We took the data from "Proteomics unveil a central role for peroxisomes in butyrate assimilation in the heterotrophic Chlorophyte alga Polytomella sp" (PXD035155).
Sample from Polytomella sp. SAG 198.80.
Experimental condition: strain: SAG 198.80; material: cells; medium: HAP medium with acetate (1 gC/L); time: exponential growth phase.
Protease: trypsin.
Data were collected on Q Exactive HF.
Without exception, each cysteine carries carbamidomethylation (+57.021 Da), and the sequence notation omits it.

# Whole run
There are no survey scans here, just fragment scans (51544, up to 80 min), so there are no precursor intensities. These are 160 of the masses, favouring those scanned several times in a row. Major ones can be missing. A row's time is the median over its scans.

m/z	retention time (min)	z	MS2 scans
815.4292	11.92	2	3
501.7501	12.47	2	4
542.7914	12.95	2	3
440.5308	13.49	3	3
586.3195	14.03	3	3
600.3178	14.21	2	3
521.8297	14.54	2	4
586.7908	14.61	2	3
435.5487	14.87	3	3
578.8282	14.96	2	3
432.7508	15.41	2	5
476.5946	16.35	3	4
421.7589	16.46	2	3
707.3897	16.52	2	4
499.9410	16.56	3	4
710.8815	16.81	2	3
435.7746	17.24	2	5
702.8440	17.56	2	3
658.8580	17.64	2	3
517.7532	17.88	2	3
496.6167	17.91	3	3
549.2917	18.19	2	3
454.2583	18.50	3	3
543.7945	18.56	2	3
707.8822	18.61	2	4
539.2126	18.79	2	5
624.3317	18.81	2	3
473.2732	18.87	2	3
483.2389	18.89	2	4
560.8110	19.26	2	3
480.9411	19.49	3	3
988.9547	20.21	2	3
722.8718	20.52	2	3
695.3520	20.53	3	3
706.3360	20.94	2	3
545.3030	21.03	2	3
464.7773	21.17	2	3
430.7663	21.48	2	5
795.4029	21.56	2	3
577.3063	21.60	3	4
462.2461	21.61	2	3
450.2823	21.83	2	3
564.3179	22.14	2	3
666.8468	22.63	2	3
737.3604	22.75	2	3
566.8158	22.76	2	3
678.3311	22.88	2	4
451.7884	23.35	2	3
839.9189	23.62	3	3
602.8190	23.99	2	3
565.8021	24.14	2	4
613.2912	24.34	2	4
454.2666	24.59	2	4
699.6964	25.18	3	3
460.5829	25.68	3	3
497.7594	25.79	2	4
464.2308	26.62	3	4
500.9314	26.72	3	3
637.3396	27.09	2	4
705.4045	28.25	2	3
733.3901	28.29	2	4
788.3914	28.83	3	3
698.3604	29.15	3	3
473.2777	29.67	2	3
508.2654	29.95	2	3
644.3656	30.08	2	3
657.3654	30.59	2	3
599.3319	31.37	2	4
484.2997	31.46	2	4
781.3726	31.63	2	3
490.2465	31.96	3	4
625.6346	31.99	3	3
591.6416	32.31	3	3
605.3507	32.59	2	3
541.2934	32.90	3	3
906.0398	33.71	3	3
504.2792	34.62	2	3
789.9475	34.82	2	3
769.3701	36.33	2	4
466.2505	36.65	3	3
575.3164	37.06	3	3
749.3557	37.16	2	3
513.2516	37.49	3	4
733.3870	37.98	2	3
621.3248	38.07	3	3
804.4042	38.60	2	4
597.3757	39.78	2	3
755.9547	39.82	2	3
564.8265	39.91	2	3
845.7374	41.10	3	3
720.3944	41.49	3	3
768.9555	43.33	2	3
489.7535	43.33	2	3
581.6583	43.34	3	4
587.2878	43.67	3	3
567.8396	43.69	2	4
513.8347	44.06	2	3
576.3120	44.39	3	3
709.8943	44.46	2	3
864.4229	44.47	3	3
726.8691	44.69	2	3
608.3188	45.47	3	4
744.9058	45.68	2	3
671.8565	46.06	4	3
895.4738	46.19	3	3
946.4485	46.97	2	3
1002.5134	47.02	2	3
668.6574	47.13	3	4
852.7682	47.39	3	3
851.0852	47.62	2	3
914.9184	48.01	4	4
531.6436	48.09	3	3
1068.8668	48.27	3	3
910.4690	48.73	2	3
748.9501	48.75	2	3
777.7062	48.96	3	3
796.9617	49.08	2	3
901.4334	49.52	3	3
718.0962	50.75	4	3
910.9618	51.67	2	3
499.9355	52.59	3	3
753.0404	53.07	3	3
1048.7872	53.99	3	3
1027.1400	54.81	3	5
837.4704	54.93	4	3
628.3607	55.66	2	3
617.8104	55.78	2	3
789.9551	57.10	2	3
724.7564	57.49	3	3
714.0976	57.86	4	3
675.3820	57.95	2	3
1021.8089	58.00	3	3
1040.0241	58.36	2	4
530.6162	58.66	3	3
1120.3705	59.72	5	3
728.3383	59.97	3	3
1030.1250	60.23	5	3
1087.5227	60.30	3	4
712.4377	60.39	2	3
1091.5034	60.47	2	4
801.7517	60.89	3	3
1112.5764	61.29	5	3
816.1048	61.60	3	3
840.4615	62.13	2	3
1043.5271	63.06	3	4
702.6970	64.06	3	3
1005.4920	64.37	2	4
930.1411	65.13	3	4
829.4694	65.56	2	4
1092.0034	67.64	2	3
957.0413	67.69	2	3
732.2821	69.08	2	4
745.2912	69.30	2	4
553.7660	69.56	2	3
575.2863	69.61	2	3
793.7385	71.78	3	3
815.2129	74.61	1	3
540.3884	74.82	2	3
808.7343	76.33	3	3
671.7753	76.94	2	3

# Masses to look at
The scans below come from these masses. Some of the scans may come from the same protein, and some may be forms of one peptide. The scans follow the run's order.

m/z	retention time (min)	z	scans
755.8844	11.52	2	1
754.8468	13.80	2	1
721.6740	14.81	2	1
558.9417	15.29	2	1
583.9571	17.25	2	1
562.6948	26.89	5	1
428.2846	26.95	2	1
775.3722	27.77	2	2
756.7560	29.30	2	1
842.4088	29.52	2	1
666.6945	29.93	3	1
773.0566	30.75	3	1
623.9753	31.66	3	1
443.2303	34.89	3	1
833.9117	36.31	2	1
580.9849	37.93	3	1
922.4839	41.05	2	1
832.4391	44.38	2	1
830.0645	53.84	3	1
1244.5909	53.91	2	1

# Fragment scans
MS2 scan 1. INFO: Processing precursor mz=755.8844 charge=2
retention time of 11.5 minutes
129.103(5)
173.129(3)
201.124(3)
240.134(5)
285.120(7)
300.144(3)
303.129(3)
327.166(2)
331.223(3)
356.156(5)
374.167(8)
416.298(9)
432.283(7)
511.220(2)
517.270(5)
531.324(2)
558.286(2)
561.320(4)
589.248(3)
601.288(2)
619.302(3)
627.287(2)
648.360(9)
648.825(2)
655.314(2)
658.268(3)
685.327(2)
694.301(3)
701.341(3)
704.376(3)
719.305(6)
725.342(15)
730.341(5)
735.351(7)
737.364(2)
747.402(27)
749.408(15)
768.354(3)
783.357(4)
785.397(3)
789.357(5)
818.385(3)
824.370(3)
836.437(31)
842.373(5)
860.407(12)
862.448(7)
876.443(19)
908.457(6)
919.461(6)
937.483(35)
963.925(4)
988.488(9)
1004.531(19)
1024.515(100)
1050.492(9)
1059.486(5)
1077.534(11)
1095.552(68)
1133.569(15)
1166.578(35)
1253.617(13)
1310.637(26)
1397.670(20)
Candidate sequences:
  ISGSAASTSTSETLAK (0.99)
Protein: PUM-HD domain-containing protein (PPAR00522_LOCUS17368, A0A7S0VAI8, Polytomella parva)
Peak labels:
432.283: y4
561.320: y5 +E
648.360: y6 +S
749.408: y7 +T
836.437: y8 +S
937.483: y9 +T
1024.515: y10 +S
1095.552: y11 +A
1166.578: y12 +A
1253.617: y13 +S
1310.637: y14 +G
1397.670: y15 +S
201.124: b2 +IS
129.103: y1-H2O
919.461: y9-H2O
1077.534: y11-H2O
240.134: b3-H2O
327.166: b4-H2O
173.129: a2
303.129: SGSA internal

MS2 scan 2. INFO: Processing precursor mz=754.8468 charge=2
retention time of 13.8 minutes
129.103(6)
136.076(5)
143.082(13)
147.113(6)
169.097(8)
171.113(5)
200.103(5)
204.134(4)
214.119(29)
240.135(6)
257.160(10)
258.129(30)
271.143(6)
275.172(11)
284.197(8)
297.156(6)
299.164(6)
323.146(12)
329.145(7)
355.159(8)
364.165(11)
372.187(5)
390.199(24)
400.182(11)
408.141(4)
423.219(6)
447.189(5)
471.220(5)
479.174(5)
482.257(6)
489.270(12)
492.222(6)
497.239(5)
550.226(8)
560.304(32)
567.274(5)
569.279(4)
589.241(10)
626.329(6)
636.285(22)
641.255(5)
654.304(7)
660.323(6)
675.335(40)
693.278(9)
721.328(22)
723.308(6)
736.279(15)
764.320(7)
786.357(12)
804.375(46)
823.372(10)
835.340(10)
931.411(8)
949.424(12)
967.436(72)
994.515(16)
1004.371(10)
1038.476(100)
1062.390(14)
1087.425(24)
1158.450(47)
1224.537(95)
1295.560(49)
Candidate sequences:
  AAAAGEAYEDAVDQK (0.99)
Protein: Uncharacterized protein (PPAR00522_LOCUS18757, A0A7S0VDG6, Polytomella parva)
Peak labels:
147.113: y1 +K
275.172: y2 +Q
390.199: y3 +D
489.270: y4 +V
560.304: y5 +A
675.335: y6 +D
804.375: y7 +E
967.436: y8 +Y
1038.476: y9 +A
1224.537: y11 +GE
143.082: b2 +AA
214.119: b3 +A
471.220: b6 +AGE
129.103: y1-H2O
257.160: y2-H2O
372.187: y3-H2O
786.357: y7-H2O
949.424: y8-H2O
171.113: AV internal
200.103: AAG internal
271.143: AAAG internal
329.145: AAGE internal
408.141: YED internal
479.174: AYED internal
136.076: imm(Y)

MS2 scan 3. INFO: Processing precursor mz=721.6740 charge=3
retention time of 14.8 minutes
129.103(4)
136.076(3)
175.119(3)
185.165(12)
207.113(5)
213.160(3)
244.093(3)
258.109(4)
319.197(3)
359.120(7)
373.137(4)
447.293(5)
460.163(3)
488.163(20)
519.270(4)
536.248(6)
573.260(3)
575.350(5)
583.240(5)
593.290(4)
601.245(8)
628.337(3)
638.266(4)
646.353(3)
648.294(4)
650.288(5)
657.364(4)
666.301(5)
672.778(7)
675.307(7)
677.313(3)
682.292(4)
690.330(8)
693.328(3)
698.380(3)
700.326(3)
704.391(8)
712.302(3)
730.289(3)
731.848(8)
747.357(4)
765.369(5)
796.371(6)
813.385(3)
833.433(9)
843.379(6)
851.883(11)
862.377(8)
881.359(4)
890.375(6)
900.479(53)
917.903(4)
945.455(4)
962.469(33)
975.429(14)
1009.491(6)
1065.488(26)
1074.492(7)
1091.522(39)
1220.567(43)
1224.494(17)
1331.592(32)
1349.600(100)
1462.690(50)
Candidate sequences:
  VLDDQEIEEEEEEQKATK picked at isotope +1 (0.99)
Protein: Ribosomal eL28/Mak16 domain-containing protein (PPAR00522_LOCUS14511, A0A7S0V4J1, Polytomella parva)
Peak labels:
319.197: y3 +ATK
447.293: y4 +K
575.350: y5 +Q
704.391: y6 +E
833.433: y7 +E
962.469: y8 +E
1091.522: y9 +E
1220.567: y10 +E
1349.600: y11 +E
675.307: y11++
1462.690: y12 +I
731.848: y12++
796.371: y13++ +E
917.903: y15++ +DQ
975.429: y16++ +D
213.160: b2 +VL
700.326: b6
813.385: b7 +I
129.103: y1-H2O
945.455: y8-NH3
1074.492: y9-NH3
1331.592: y11-H2O
666.301: y11-H2O++
851.883: y14-NH3++
682.292: b6-H2O
185.165: a2
244.093: DQ internal
258.109: QE internal
359.120: DDQ internal
373.137: DQE internal
488.163: DDQE internal

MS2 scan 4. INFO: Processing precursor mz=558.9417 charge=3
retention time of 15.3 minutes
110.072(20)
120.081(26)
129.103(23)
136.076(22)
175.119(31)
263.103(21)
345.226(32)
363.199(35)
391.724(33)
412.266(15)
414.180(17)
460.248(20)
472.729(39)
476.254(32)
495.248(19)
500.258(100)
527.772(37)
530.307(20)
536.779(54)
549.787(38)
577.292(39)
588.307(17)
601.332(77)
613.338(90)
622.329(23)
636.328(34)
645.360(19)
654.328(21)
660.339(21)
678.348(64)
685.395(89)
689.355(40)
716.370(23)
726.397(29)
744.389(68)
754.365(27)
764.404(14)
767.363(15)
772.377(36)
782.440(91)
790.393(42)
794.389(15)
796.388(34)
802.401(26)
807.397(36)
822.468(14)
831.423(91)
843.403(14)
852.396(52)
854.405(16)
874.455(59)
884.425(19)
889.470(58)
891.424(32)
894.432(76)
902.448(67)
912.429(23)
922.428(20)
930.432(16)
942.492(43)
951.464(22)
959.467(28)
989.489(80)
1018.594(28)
Candidate sequences:
  FEHTGLSASMLHSTR picked at isotope +1 (0.99)
Protein: RNA helicase (PPAR00522_LOCUS9962, A0A7S0YFI4, Polytomella parva)
Peak labels:
175.119: y1 +R
363.199: y3 +ST
500.258: y4 +H
613.338: y5 +L
744.389: y6 +M
831.423: y7 +S
902.448: y8 +A
989.489: y9 +S
495.248: y9++
414.180: b3 +FEH
772.377: b7
843.403: b8 +A
930.432: b9 +S
754.365: b7-H2O
912.429: b9-H2O
110.072: imm(H)
120.081: imm(F)

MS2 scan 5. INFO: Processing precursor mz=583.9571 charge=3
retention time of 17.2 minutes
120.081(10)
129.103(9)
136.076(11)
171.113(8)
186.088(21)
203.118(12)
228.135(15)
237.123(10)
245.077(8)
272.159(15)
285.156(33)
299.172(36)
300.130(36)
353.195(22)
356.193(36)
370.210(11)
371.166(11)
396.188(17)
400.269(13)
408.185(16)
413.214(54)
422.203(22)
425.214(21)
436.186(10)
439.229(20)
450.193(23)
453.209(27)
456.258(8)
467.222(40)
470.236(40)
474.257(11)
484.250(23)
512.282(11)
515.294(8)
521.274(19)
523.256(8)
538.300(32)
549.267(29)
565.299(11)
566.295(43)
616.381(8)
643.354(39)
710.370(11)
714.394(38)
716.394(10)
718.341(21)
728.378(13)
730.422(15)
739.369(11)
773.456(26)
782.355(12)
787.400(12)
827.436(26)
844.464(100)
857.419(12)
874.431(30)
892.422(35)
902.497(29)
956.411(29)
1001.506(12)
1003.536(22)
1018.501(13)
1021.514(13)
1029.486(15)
Candidate sequences:
  TGIAHTFFCAGADKPR picked at isotope +1 (0.90)
Protein: RNA helicase (PPAR00522_LOCUS9962, A0A7S0YFI4, Polytomella parva)
Peak labels:
400.269: y3 +KPR
515.294: y4 +D
643.354: y6 +GA
714.394: y7 +A
874.431: y8 +C
1021.514: y9 +F
739.369: y13++
272.159: b3 +TGI
728.378: b7
285.156: y5-NH3++
787.400: y14-NH3++
710.370: b7-H2O
857.419: b8-H2O
120.081: imm(F)

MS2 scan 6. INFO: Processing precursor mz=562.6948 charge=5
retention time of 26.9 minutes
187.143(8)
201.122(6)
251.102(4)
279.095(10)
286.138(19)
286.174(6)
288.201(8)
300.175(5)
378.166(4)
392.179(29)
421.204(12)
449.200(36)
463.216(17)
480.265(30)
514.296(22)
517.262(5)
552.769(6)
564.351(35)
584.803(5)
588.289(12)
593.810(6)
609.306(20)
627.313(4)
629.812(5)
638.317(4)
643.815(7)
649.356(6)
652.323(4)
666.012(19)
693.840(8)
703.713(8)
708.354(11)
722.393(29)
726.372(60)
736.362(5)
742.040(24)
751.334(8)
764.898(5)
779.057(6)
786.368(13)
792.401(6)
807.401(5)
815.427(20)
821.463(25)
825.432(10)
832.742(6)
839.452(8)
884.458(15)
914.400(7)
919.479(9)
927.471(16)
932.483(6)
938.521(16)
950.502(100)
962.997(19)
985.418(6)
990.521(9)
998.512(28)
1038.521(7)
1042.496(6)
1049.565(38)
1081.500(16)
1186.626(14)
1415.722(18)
Candidate sequences:
  VTIGSQDLAASHTITQHVEVIEPHAR (0.99)
Protein: RNA helicase (PPAR00522_LOCUS9962, A0A7S0YFI4, Polytomella parva)
Peak labels:
480.265: y4
609.306: y5 +E
722.393: y6 +I
821.463: y7 +V
950.502: y8 +E
1049.565: y9 +V
1186.626: y10 +H
593.810: y10++
1415.722: y12 +TQ
708.354: y12++
764.898: y13++ +I
815.427: y14++ +T
927.471: y16++ +SH
962.997: y17++ +A
998.512: y18++ +A
666.012: y18+++
703.713: y19+++ +L
742.040: y20+++ +D
832.742: y23+++ +GSQ
201.122: b2 +VT
932.483: y8-H2O
584.803: y10-H2O++

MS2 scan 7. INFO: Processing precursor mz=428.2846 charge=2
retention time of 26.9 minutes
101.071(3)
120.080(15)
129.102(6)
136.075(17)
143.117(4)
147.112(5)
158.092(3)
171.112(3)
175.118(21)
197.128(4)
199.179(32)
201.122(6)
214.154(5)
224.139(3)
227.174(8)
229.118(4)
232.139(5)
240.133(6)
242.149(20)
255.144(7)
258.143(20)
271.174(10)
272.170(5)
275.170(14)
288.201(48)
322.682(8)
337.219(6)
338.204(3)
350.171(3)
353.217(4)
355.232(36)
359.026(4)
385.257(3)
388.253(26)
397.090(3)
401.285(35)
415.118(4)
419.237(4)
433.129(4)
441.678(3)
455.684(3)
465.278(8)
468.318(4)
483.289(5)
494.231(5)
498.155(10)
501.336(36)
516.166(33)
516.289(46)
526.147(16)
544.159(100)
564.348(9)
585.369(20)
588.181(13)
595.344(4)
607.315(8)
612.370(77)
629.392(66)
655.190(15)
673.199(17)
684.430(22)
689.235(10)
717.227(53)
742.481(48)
Candidate sequences:
  LLQLLQK (0.99)
Protein: RNA helicase (PPAR00522_LOCUS9962, A0A7S0YFI4, Polytomella parva)
Peak labels:
147.112: y1 +K
275.170: y2 +Q
388.253: y3 +L
501.336: y4 +L
629.392: y5 +Q
742.481: y6 +L
227.174: b2 +LL
355.232: b3 +Q
468.318: b4 +L
129.102: y1-H2O
258.143: y2-NH3
612.370: y5-NH3
337.219: b3-H2O
338.204: b3-NH3
199.179: a2
483.289: QLLQ internal
101.071: imm(Q)

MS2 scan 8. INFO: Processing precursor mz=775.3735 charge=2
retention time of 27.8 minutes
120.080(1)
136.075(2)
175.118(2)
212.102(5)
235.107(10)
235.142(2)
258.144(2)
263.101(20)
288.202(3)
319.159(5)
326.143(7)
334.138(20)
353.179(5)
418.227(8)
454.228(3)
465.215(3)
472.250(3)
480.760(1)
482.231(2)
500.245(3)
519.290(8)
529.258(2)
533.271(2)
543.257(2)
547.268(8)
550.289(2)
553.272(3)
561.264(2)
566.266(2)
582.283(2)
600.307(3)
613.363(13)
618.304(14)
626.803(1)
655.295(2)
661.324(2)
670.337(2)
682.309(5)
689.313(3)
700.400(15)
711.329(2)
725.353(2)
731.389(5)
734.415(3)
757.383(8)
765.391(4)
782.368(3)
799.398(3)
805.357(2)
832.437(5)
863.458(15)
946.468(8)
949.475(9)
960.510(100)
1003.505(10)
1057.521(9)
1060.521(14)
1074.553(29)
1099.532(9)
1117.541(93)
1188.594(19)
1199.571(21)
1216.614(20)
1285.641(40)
Candidate sequences:
  DFAVGGGNTLAEVGDK (0.99)
Protein: RNA helicase (PPAR00522_LOCUS9962, A0A7S0YFI4, Polytomella parva)
Peak labels:
319.159: y3 +GDK
418.227: y4 +V
547.268: y5 +E
618.304: y6 +A
731.389: y7 +L
832.437: y8 +T
1003.505: y10 +GN
1060.521: y11 +G
1117.541: y12 +G
1216.614: y13 +V
263.101: b2 +DF
334.138: b3 +A
529.258: y5-H2O
1099.532: y12-H2O
235.107: a2
120.080: imm(F)

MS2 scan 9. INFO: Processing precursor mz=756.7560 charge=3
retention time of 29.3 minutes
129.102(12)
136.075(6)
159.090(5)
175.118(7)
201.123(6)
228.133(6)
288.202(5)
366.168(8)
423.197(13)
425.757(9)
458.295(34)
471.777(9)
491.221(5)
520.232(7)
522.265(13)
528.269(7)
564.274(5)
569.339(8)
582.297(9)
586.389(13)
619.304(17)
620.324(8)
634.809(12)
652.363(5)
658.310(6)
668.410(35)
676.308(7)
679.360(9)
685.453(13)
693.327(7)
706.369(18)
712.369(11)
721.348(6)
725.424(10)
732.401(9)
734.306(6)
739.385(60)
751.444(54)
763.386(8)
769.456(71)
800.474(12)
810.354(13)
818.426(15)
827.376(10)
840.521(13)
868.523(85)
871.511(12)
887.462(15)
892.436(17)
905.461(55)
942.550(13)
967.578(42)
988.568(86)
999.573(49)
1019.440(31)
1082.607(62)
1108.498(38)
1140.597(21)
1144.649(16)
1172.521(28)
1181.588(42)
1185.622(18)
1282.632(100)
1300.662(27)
Candidate sequences:
  LRADLVTVVDGEGAADVKPITK picked at isotope +1 (0.99)
Protein: RNA helicase (PPAR00522_LOCUS9962, A0A7S0YFI4, Polytomella parva)
Peak labels:
458.295: y4
586.389: y5 +K
685.453: y6 +V
800.474: y7 +D
871.511: y8 +A
942.550: y9 +A
471.777: y9++
999.573: y10 +G
1185.622: y12 +GE
1300.662: y13 +D
569.339: b5
668.410: b6 +V
769.456: b7 +T
868.523: b8 +V
967.578: b9 +V
1082.607: b10 +D
129.102: y1-H2O
1282.632: y13-H2O
751.444: b7-H2O
425.757: b8-H2O++
840.521: a8

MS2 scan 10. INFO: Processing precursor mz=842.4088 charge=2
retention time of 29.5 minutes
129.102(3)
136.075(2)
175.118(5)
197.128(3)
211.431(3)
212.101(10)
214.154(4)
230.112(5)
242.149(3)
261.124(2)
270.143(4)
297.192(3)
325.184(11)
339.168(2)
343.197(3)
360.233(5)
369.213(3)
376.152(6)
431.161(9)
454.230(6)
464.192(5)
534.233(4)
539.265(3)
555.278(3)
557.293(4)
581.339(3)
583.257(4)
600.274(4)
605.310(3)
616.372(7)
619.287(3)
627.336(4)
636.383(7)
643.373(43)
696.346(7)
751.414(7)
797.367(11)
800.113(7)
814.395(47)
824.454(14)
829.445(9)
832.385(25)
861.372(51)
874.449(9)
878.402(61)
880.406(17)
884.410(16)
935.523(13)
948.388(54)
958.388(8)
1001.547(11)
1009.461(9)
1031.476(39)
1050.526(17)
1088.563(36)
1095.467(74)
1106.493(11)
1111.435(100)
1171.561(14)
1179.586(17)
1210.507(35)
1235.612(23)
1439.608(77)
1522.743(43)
Candidate sequences:
  QTAM[+15.9949]FSATWPTAVQK picked at isotope +1 (0.35)
Protein: RNA helicase (PPAR00522_LOCUS9962, A0A7S0YFI4, Polytomella parva), if the peptide is right
Peak labels:
643.373: y6
829.445: y7 +W
1001.547: y9 +AT
1088.563: y10 +S
1235.612: y11 +F
230.112: b2 +QT
129.102: y1-H2O
212.101: b2-H2O
431.161: b4-NH3

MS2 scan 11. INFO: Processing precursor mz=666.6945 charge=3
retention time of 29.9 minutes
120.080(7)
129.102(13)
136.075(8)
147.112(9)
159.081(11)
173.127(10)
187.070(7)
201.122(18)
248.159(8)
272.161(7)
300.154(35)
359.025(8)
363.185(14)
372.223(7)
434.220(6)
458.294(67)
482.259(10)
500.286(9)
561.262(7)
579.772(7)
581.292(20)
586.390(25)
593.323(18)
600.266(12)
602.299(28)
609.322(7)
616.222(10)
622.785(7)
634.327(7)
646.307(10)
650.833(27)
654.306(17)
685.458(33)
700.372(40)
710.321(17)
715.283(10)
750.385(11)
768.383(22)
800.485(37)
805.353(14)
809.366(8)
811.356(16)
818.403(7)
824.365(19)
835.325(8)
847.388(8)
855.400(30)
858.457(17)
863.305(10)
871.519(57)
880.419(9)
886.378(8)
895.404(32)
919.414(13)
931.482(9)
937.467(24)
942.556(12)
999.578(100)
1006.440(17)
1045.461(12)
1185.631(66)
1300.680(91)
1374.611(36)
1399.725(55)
Candidate sequences:
  ADLVTVVDGEGAADVKPITK (0.99)
Protein: RNA helicase (PPAR00522_LOCUS9962, A0A7S0YFI4, Polytomella parva)
Peak labels:
147.112: y1 +K
248.159: y2 +T
458.294: y4 +PI
586.390: y5 +K
685.458: y6 +V
800.485: y7 +D
871.519: y8 +A
942.556: y9 +A
999.578: y10 +G
500.286: y10++
1185.631: y12 +GE
593.323: y12++
1300.680: y13 +D
650.833: y13++
1399.725: y14 +V
700.372: y14++
187.070: b2 +AD
300.154: b3 +L
129.102: y1-H2O
482.259: b5-H2O
272.161: a3
173.127: VT-CO internal
201.122: VT internal

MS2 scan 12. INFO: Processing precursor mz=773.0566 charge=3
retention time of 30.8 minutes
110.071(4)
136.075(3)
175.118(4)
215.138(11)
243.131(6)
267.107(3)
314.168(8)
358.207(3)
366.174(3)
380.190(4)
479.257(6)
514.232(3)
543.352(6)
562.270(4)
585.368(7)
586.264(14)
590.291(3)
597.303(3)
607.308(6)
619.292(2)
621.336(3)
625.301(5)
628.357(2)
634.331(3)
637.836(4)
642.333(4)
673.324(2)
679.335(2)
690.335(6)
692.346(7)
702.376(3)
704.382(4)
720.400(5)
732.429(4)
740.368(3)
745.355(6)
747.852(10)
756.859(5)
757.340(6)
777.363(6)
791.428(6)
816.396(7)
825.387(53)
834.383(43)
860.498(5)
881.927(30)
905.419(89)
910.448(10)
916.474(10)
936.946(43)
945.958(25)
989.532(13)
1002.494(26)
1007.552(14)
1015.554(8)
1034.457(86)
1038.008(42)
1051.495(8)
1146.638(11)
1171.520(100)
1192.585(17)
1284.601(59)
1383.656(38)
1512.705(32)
Candidate sequences:
  ELALQIHEVLHEAGSQCQVR (0.99)
Protein: RNA helicase (PPAR00522_LOCUS9962, A0A7S0YFI4, Polytomella parva)
Peak labels:
175.118: y1 +R
562.270: y4 +CQV
690.335: y5 +Q
777.363: y6 +S
834.383: y7 +G
905.419: y8 +A
1034.457: y9 +E
1171.520: y10 +H
586.264: y10++
1284.601: y11 +L
1383.656: y12 +V
692.346: y12++
1512.705: y13 +E
756.859: y13++
825.387: y14++ +H
881.927: y15++ +I
945.958: y16++ +Q
1002.494: y17++ +L
1038.008: y18++ +A
243.131: b2 +EL
314.168: b3 +A
1146.638: b10
747.852: y13-H2O++
816.396: y14-H2O++
936.946: y16-H2O++
916.474: b8-H2O
1015.554: b9-H2O
215.138: a2
267.107: HE internal
366.174: HEV internal
380.190: IHE internal
479.257: IHEV internal
110.071: imm(H)

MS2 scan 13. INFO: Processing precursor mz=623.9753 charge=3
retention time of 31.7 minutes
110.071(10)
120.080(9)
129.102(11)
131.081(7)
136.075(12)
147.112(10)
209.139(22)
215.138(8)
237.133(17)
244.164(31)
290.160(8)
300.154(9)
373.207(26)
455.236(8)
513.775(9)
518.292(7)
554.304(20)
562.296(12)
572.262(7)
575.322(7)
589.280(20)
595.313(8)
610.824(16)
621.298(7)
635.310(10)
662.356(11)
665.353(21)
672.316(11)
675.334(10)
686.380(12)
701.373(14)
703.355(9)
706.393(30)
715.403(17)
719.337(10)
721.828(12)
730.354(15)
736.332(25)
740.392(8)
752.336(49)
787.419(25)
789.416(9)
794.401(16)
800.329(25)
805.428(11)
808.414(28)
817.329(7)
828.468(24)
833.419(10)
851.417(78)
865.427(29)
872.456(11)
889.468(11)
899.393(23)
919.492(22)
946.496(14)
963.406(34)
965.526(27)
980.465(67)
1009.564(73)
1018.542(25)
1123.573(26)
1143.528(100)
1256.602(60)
Candidate sequences:
  SAVGLGELYEGEFNKEK (0.99)
Protein: Uncharacterized protein (PPAR00522_LOCUS18757, A0A7S0VDG6, Polytomella parva)
Peak labels:
147.112: y1 +K
518.292: y4 +NKE
665.353: y5 +F
794.401: y6 +E
851.417: y7 +G
980.465: y8 +E
1143.528: y9 +Y
572.262: y9++
1256.602: y10 +L
721.828: y12++ +GE
129.102: y1-H2O
833.419: y7-H2O
872.456: b9-H2O
131.081: a2
300.154: LGE internal
120.080: imm(F)
136.075: imm(Y)
Probable second peptide in the scan: HVAFVFSTLPK, charge 2, m/z 623.35; its peaks: b2 237.133, y2 244.164, b4 455.236, b5 554.304, b6 701.373, y9 1009.564

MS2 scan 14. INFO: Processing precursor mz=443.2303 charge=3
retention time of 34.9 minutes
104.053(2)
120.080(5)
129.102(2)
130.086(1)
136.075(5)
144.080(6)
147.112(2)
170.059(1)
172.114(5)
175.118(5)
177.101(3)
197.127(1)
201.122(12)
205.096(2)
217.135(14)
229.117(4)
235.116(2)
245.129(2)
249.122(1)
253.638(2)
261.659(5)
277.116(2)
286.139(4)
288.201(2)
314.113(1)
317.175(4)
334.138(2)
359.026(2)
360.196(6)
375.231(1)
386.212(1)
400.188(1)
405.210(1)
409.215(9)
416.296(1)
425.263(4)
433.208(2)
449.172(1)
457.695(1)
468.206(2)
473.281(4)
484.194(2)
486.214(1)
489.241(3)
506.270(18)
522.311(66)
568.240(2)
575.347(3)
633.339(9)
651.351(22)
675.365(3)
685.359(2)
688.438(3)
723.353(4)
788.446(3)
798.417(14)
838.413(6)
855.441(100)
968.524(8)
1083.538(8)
Candidate sequences:
  MLDLGFEPHIR (0.99)
Protein: RNA helicase (PPAR00522_LOCUS9962, A0A7S0YFI4, Polytomella parva)
Peak labels:
175.118: y1 +R
288.201: y2 +I
425.263: y3 +H
522.311: y4 +P
261.659: y4++
651.351: y5 +E
798.417: y6 +F
855.441: y7 +G
968.524: y8 +L
1083.538: y9 +D
245.129: b2 +ML
633.339: y5-H2O
317.175: y5-H2O++
838.413: y7-NH3
217.135: a2
177.101: GF-CO internal
201.122: LD-CO internal
205.096: GF internal
229.117: LD internal
235.116: PH internal
249.122: FE-CO internal
277.116: FE internal
286.139: DLG internal
334.138: GFE internal
433.208: DLGF internal
104.053: imm(M)
120.080: imm(F)

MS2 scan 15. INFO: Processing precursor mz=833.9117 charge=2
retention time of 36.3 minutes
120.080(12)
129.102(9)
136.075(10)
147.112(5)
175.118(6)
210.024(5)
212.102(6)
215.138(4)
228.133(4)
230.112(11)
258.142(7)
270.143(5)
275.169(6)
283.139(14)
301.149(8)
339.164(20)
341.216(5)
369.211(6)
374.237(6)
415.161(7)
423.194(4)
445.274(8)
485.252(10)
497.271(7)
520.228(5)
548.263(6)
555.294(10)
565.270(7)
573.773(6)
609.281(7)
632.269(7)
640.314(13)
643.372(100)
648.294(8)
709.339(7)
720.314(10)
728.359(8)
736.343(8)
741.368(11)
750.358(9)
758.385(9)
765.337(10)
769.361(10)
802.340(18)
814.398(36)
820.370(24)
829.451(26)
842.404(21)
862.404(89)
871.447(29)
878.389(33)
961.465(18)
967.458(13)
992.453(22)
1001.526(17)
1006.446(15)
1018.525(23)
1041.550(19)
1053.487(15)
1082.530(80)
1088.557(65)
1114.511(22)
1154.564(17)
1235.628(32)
Candidate sequences:
  QTAMFSATWPTAVQK (0.99)
Protein: RNA helicase (PPAR00522_LOCUS9962, A0A7S0YFI4, Polytomella parva)
Peak labels:
147.112: y1 +K
275.169: y2 +Q
374.237: y3 +V
445.274: y4 +A
643.372: y6 +PT
829.451: y7 +W
1001.526: y9 +AT
1088.557: y10 +S
1235.628: y11 +F
230.112: b2 +QT
301.149: b3 +A
129.102: y1-H2O
258.142: y2-NH3
212.102: b2-H2O
283.139: b3-H2O
415.161: b4-NH3
1006.446: b9-H2O
270.143: PTA internal
369.211: PTAV internal
497.271: PTAVQ internal
120.080: imm(F)

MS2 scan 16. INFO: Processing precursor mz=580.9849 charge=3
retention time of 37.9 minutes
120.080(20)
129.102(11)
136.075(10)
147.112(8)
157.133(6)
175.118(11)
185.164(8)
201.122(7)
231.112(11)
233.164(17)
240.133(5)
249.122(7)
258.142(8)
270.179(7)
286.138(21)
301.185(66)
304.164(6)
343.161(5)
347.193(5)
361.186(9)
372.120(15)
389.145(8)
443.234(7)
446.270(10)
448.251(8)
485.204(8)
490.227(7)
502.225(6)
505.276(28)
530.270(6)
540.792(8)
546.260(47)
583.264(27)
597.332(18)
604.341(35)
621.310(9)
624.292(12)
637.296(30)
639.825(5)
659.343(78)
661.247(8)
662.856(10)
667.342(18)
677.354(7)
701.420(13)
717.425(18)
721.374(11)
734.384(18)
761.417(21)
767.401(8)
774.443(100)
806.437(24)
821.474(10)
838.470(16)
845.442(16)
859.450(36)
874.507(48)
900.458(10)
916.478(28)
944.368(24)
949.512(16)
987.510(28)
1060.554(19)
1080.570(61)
Candidate sequences:
  IFGVMLGGQHGALLAEK (0.90)
Protein: RCC1-like domain-containing protein (PPAR00522_LOCUS16651, A0A7S0VH72, Polytomella parva)
Peak labels:
147.112: y1 +K
347.193: y3 +AE
701.420: y7
838.470: y8 +H
1080.570: y11 +GGQ
540.792: y11++
597.332: y12++ +L
662.856: y13++ +M
129.102: y1-H2O
258.142: y2-H2O
949.512: y9-NH3
530.270: b5-H2O
233.164: a2
120.080: imm(F)

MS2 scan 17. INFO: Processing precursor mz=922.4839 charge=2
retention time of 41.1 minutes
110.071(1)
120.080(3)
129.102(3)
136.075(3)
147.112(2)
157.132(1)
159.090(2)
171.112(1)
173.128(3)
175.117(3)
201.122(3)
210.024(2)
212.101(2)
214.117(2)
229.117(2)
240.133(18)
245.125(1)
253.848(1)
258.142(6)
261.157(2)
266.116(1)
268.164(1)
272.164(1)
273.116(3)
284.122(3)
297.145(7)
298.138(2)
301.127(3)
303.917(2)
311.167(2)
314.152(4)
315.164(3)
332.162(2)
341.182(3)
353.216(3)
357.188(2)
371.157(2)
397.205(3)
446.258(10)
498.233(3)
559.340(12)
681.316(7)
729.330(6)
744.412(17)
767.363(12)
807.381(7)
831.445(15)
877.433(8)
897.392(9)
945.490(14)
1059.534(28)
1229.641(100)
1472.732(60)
Candidate sequences:
  GTVIGWGLNNSGQLGLEK picked at isotope +1 (0.99)
Protein: RCC1-like domain-containing protein (PPAR00522_LOCUS16651, A0A7S0VH72, Polytomella parva)
Peak labels:
147.112: y1 +K
446.258: y4 +GLE
559.340: y5 +L
744.412: y7 +GQ
831.445: y8 +S
945.490: y9 +N
1059.534: y10 +N
1229.641: y12 +GL
1472.732: y14 +GW
258.142: b3 +GTV
129.102: y1-H2O
240.133: b3-H2O
353.216: b4-H2O
171.112: IG internal
173.128: TV-CO internal
201.122: TV internal
273.116: SGQ internal
301.127: GWG internal
357.188: IGW internal
159.090: imm(W)

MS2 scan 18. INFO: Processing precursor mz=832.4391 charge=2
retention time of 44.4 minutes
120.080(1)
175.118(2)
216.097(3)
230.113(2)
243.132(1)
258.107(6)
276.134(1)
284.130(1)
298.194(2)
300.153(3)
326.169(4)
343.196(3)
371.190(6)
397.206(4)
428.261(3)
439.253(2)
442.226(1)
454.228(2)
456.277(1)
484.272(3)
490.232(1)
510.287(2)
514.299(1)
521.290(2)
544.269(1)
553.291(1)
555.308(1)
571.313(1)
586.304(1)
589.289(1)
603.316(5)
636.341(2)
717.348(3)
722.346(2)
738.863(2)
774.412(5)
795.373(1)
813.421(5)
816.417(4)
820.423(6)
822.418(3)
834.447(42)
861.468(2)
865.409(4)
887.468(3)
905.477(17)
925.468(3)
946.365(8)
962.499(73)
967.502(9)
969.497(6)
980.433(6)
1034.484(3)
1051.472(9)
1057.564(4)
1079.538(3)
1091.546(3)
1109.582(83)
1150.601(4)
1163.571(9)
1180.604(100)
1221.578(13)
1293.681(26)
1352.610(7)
Candidate sequences:
  AGELLAFGAPTYGALGR (0.99)
Protein: RCC1-like domain-containing protein (PPAR00522_LOCUS16651, A0A7S0VH72, Polytomella parva)
Peak labels:
175.118: y1 +R
636.341: y6
834.447: y8 +PT
905.477: y9 +A
962.499: y10 +G
1109.582: y11 +F
1180.604: y12 +A
1293.681: y13 +L
258.107: b3 +AGE
371.190: b4 +L
484.272: b5 +L
555.308: b6 +A
887.468: y9-H2O
1091.546: y11-H2O
1163.571: y12-NH3
230.113: a3
343.196: a4
456.277: a5
243.132: EL internal
276.134: AFG internal
300.153: GEL internal
120.080: imm(F)

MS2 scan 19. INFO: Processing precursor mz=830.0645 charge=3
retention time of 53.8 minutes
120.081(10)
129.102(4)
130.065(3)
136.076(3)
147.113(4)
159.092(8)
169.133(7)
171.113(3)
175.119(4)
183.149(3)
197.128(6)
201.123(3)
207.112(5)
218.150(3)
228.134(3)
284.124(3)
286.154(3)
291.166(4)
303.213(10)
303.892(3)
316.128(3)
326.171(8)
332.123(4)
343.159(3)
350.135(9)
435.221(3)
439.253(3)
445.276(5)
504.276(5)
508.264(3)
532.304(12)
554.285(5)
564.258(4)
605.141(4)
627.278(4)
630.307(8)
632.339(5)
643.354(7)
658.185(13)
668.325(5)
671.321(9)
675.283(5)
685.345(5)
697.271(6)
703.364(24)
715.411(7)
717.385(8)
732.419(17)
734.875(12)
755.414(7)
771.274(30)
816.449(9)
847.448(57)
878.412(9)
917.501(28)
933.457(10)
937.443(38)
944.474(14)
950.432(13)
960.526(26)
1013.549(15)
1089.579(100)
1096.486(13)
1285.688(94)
Candidate sequences:
  ESDDDNIVWEPVEIDSLSNIAK (0.90)
Protein: RCC1-like domain-containing protein (PPAR00522_LOCUS16651, A0A7S0VH72, Polytomella parva)
Peak labels:
147.113: y1 +K
218.150: y2 +A
445.276: y4 +NI
532.304: y5 +S
732.419: y7 +SL
847.448: y8 +D
960.526: y9 +I
1089.579: y10 +E
1285.688: y12 +PV
643.354: y12++
129.102: y1-H2O
201.123: y2-NH3
715.411: y7-NH3
658.185: b6-H2O
771.274: b7-H2O
169.133: PV-CO internal
197.128: PV internal
228.134: NI internal
286.154: VW internal
316.128: WE internal
326.171: EPV internal
343.159: DNI internal
439.253: PVEI internal
159.092: imm(W)

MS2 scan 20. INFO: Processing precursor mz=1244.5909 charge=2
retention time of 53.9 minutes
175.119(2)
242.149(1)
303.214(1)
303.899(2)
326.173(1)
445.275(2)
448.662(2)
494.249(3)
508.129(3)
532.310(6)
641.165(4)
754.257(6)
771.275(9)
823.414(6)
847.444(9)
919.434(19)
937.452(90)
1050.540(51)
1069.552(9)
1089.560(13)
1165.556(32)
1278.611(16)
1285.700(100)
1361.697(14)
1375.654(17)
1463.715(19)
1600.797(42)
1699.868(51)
The same neutral mass as scan 19, at another charge and at about the same time. The peaks in common include that scan's y4, y5, y8, y10 and y12.
Candidate sequences:
  ESDDDNIVWEPVEIDSLSNIAK (0.90)
Protein: RCC1-like domain-containing protein (PPAR00522_LOCUS16651, A0A7S0VH72, Polytomella parva)
Peak labels:
445.275: y4
532.310: y5 +S
847.444: y8 +DSL
1089.560: y10 +EI
1285.700: y12 +PV
1600.797: y14 +WE
1699.868: y15 +V
771.275: b7-H2O

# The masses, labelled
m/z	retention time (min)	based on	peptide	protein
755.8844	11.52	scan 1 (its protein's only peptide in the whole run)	ISGSAASTSTSETLAK	PUM-HD domain-containing protein (A0A7S0VAI8) (rests on one peptide)
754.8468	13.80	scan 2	AAAAGEAYEDAVDQK	Uncharacterized protein (A0A7S0VDG6)
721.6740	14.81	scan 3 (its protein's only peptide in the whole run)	VLDDQEIEEEEEEQKATK picked at isotope +1	Ribosomal eL28/Mak16 domain-containing protein (A0A7S0V4J1) (rests on one peptide)
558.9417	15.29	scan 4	FEHTGLSASMLHSTR picked at isotope +1	RNA helicase (A0A7S0YFI4)
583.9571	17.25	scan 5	TGIAHTFFCAGADKPR picked at isotope +1	RNA helicase (A0A7S0YFI4)
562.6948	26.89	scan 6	VTIGSQDLAASHTITQHVEVIEPHAR	RNA helicase (A0A7S0YFI4)
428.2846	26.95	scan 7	LLQLLQK	RNA helicase (A0A7S0YFI4)
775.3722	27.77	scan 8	DFAVGGGNTLAEVGDK	RNA helicase (A0A7S0YFI4)
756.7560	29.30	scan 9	LRADLVTVVDGEGAADVKPITK picked at isotope +1	RNA helicase (A0A7S0YFI4)
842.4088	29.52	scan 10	QTAM[+15.9949]FSATWPTAVQK picked at isotope +1 (only a guess)	RNA helicase (A0A7S0YFI4), if the peptide is right
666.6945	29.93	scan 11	ADLVTVVDGEGAADVKPITK	RNA helicase (A0A7S0YFI4)
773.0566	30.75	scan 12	ELALQIHEVLHEAGSQCQVR	RNA helicase (A0A7S0YFI4)
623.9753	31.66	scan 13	SAVGLGELYEGEFNKEK	Uncharacterized protein (A0A7S0VDG6)
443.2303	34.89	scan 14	MLDLGFEPHIR	RNA helicase (A0A7S0YFI4)
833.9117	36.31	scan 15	QTAMFSATWPTAVQK	RNA helicase (A0A7S0YFI4)
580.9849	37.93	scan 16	IFGVMLGGQHGALLAEK	RCC1-like domain-containing protein (A0A7S0VH72)
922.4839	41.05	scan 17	GTVIGWGLNNSGQLGLEK picked at isotope +1	RCC1-like domain-containing protein (A0A7S0VH72)
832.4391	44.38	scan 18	AGELLAFGAPTYGALGR	RCC1-like domain-containing protein (A0A7S0VH72)
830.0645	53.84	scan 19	ESDDDNIVWEPVEIDSLSNIAK	RCC1-like domain-containing protein (A0A7S0VH72)
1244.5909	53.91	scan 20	ESDDDNIVWEPVEIDSLSNIAK	RCC1-like domain-containing protein (A0A7S0VH72)

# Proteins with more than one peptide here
- Scans 2 and 13: 2 peptides of Uncharacterized protein (PPAR00522_LOCUS18757, A0A7S0VDG6, Polytomella parva). These scans cover residues 219-235 and 240-254 of its 479 residues.
- Scans 4, 5, 6, 7, 8, 9, 11, 12, 14 and 15: 10 peptides of RNA helicase (PPAR00522_LOCUS9962, A0A7S0YFI4, Polytomella parva). These scans cover residues 105-120, 151-187, 255-274, 330-340, 351-365, 377-402, 406-412 and 515-530 of its 587 residues. Scan 10 may belong here too.
- Scans 16, 17, 18, 19 and 20: 4 peptides of RCC1-like domain-containing protein (PPAR00522_LOCUS16651, A0A7S0VH72, Polytomella parva). These scans cover residues 99-138, 152-168 and 250-266 of its 306 residues.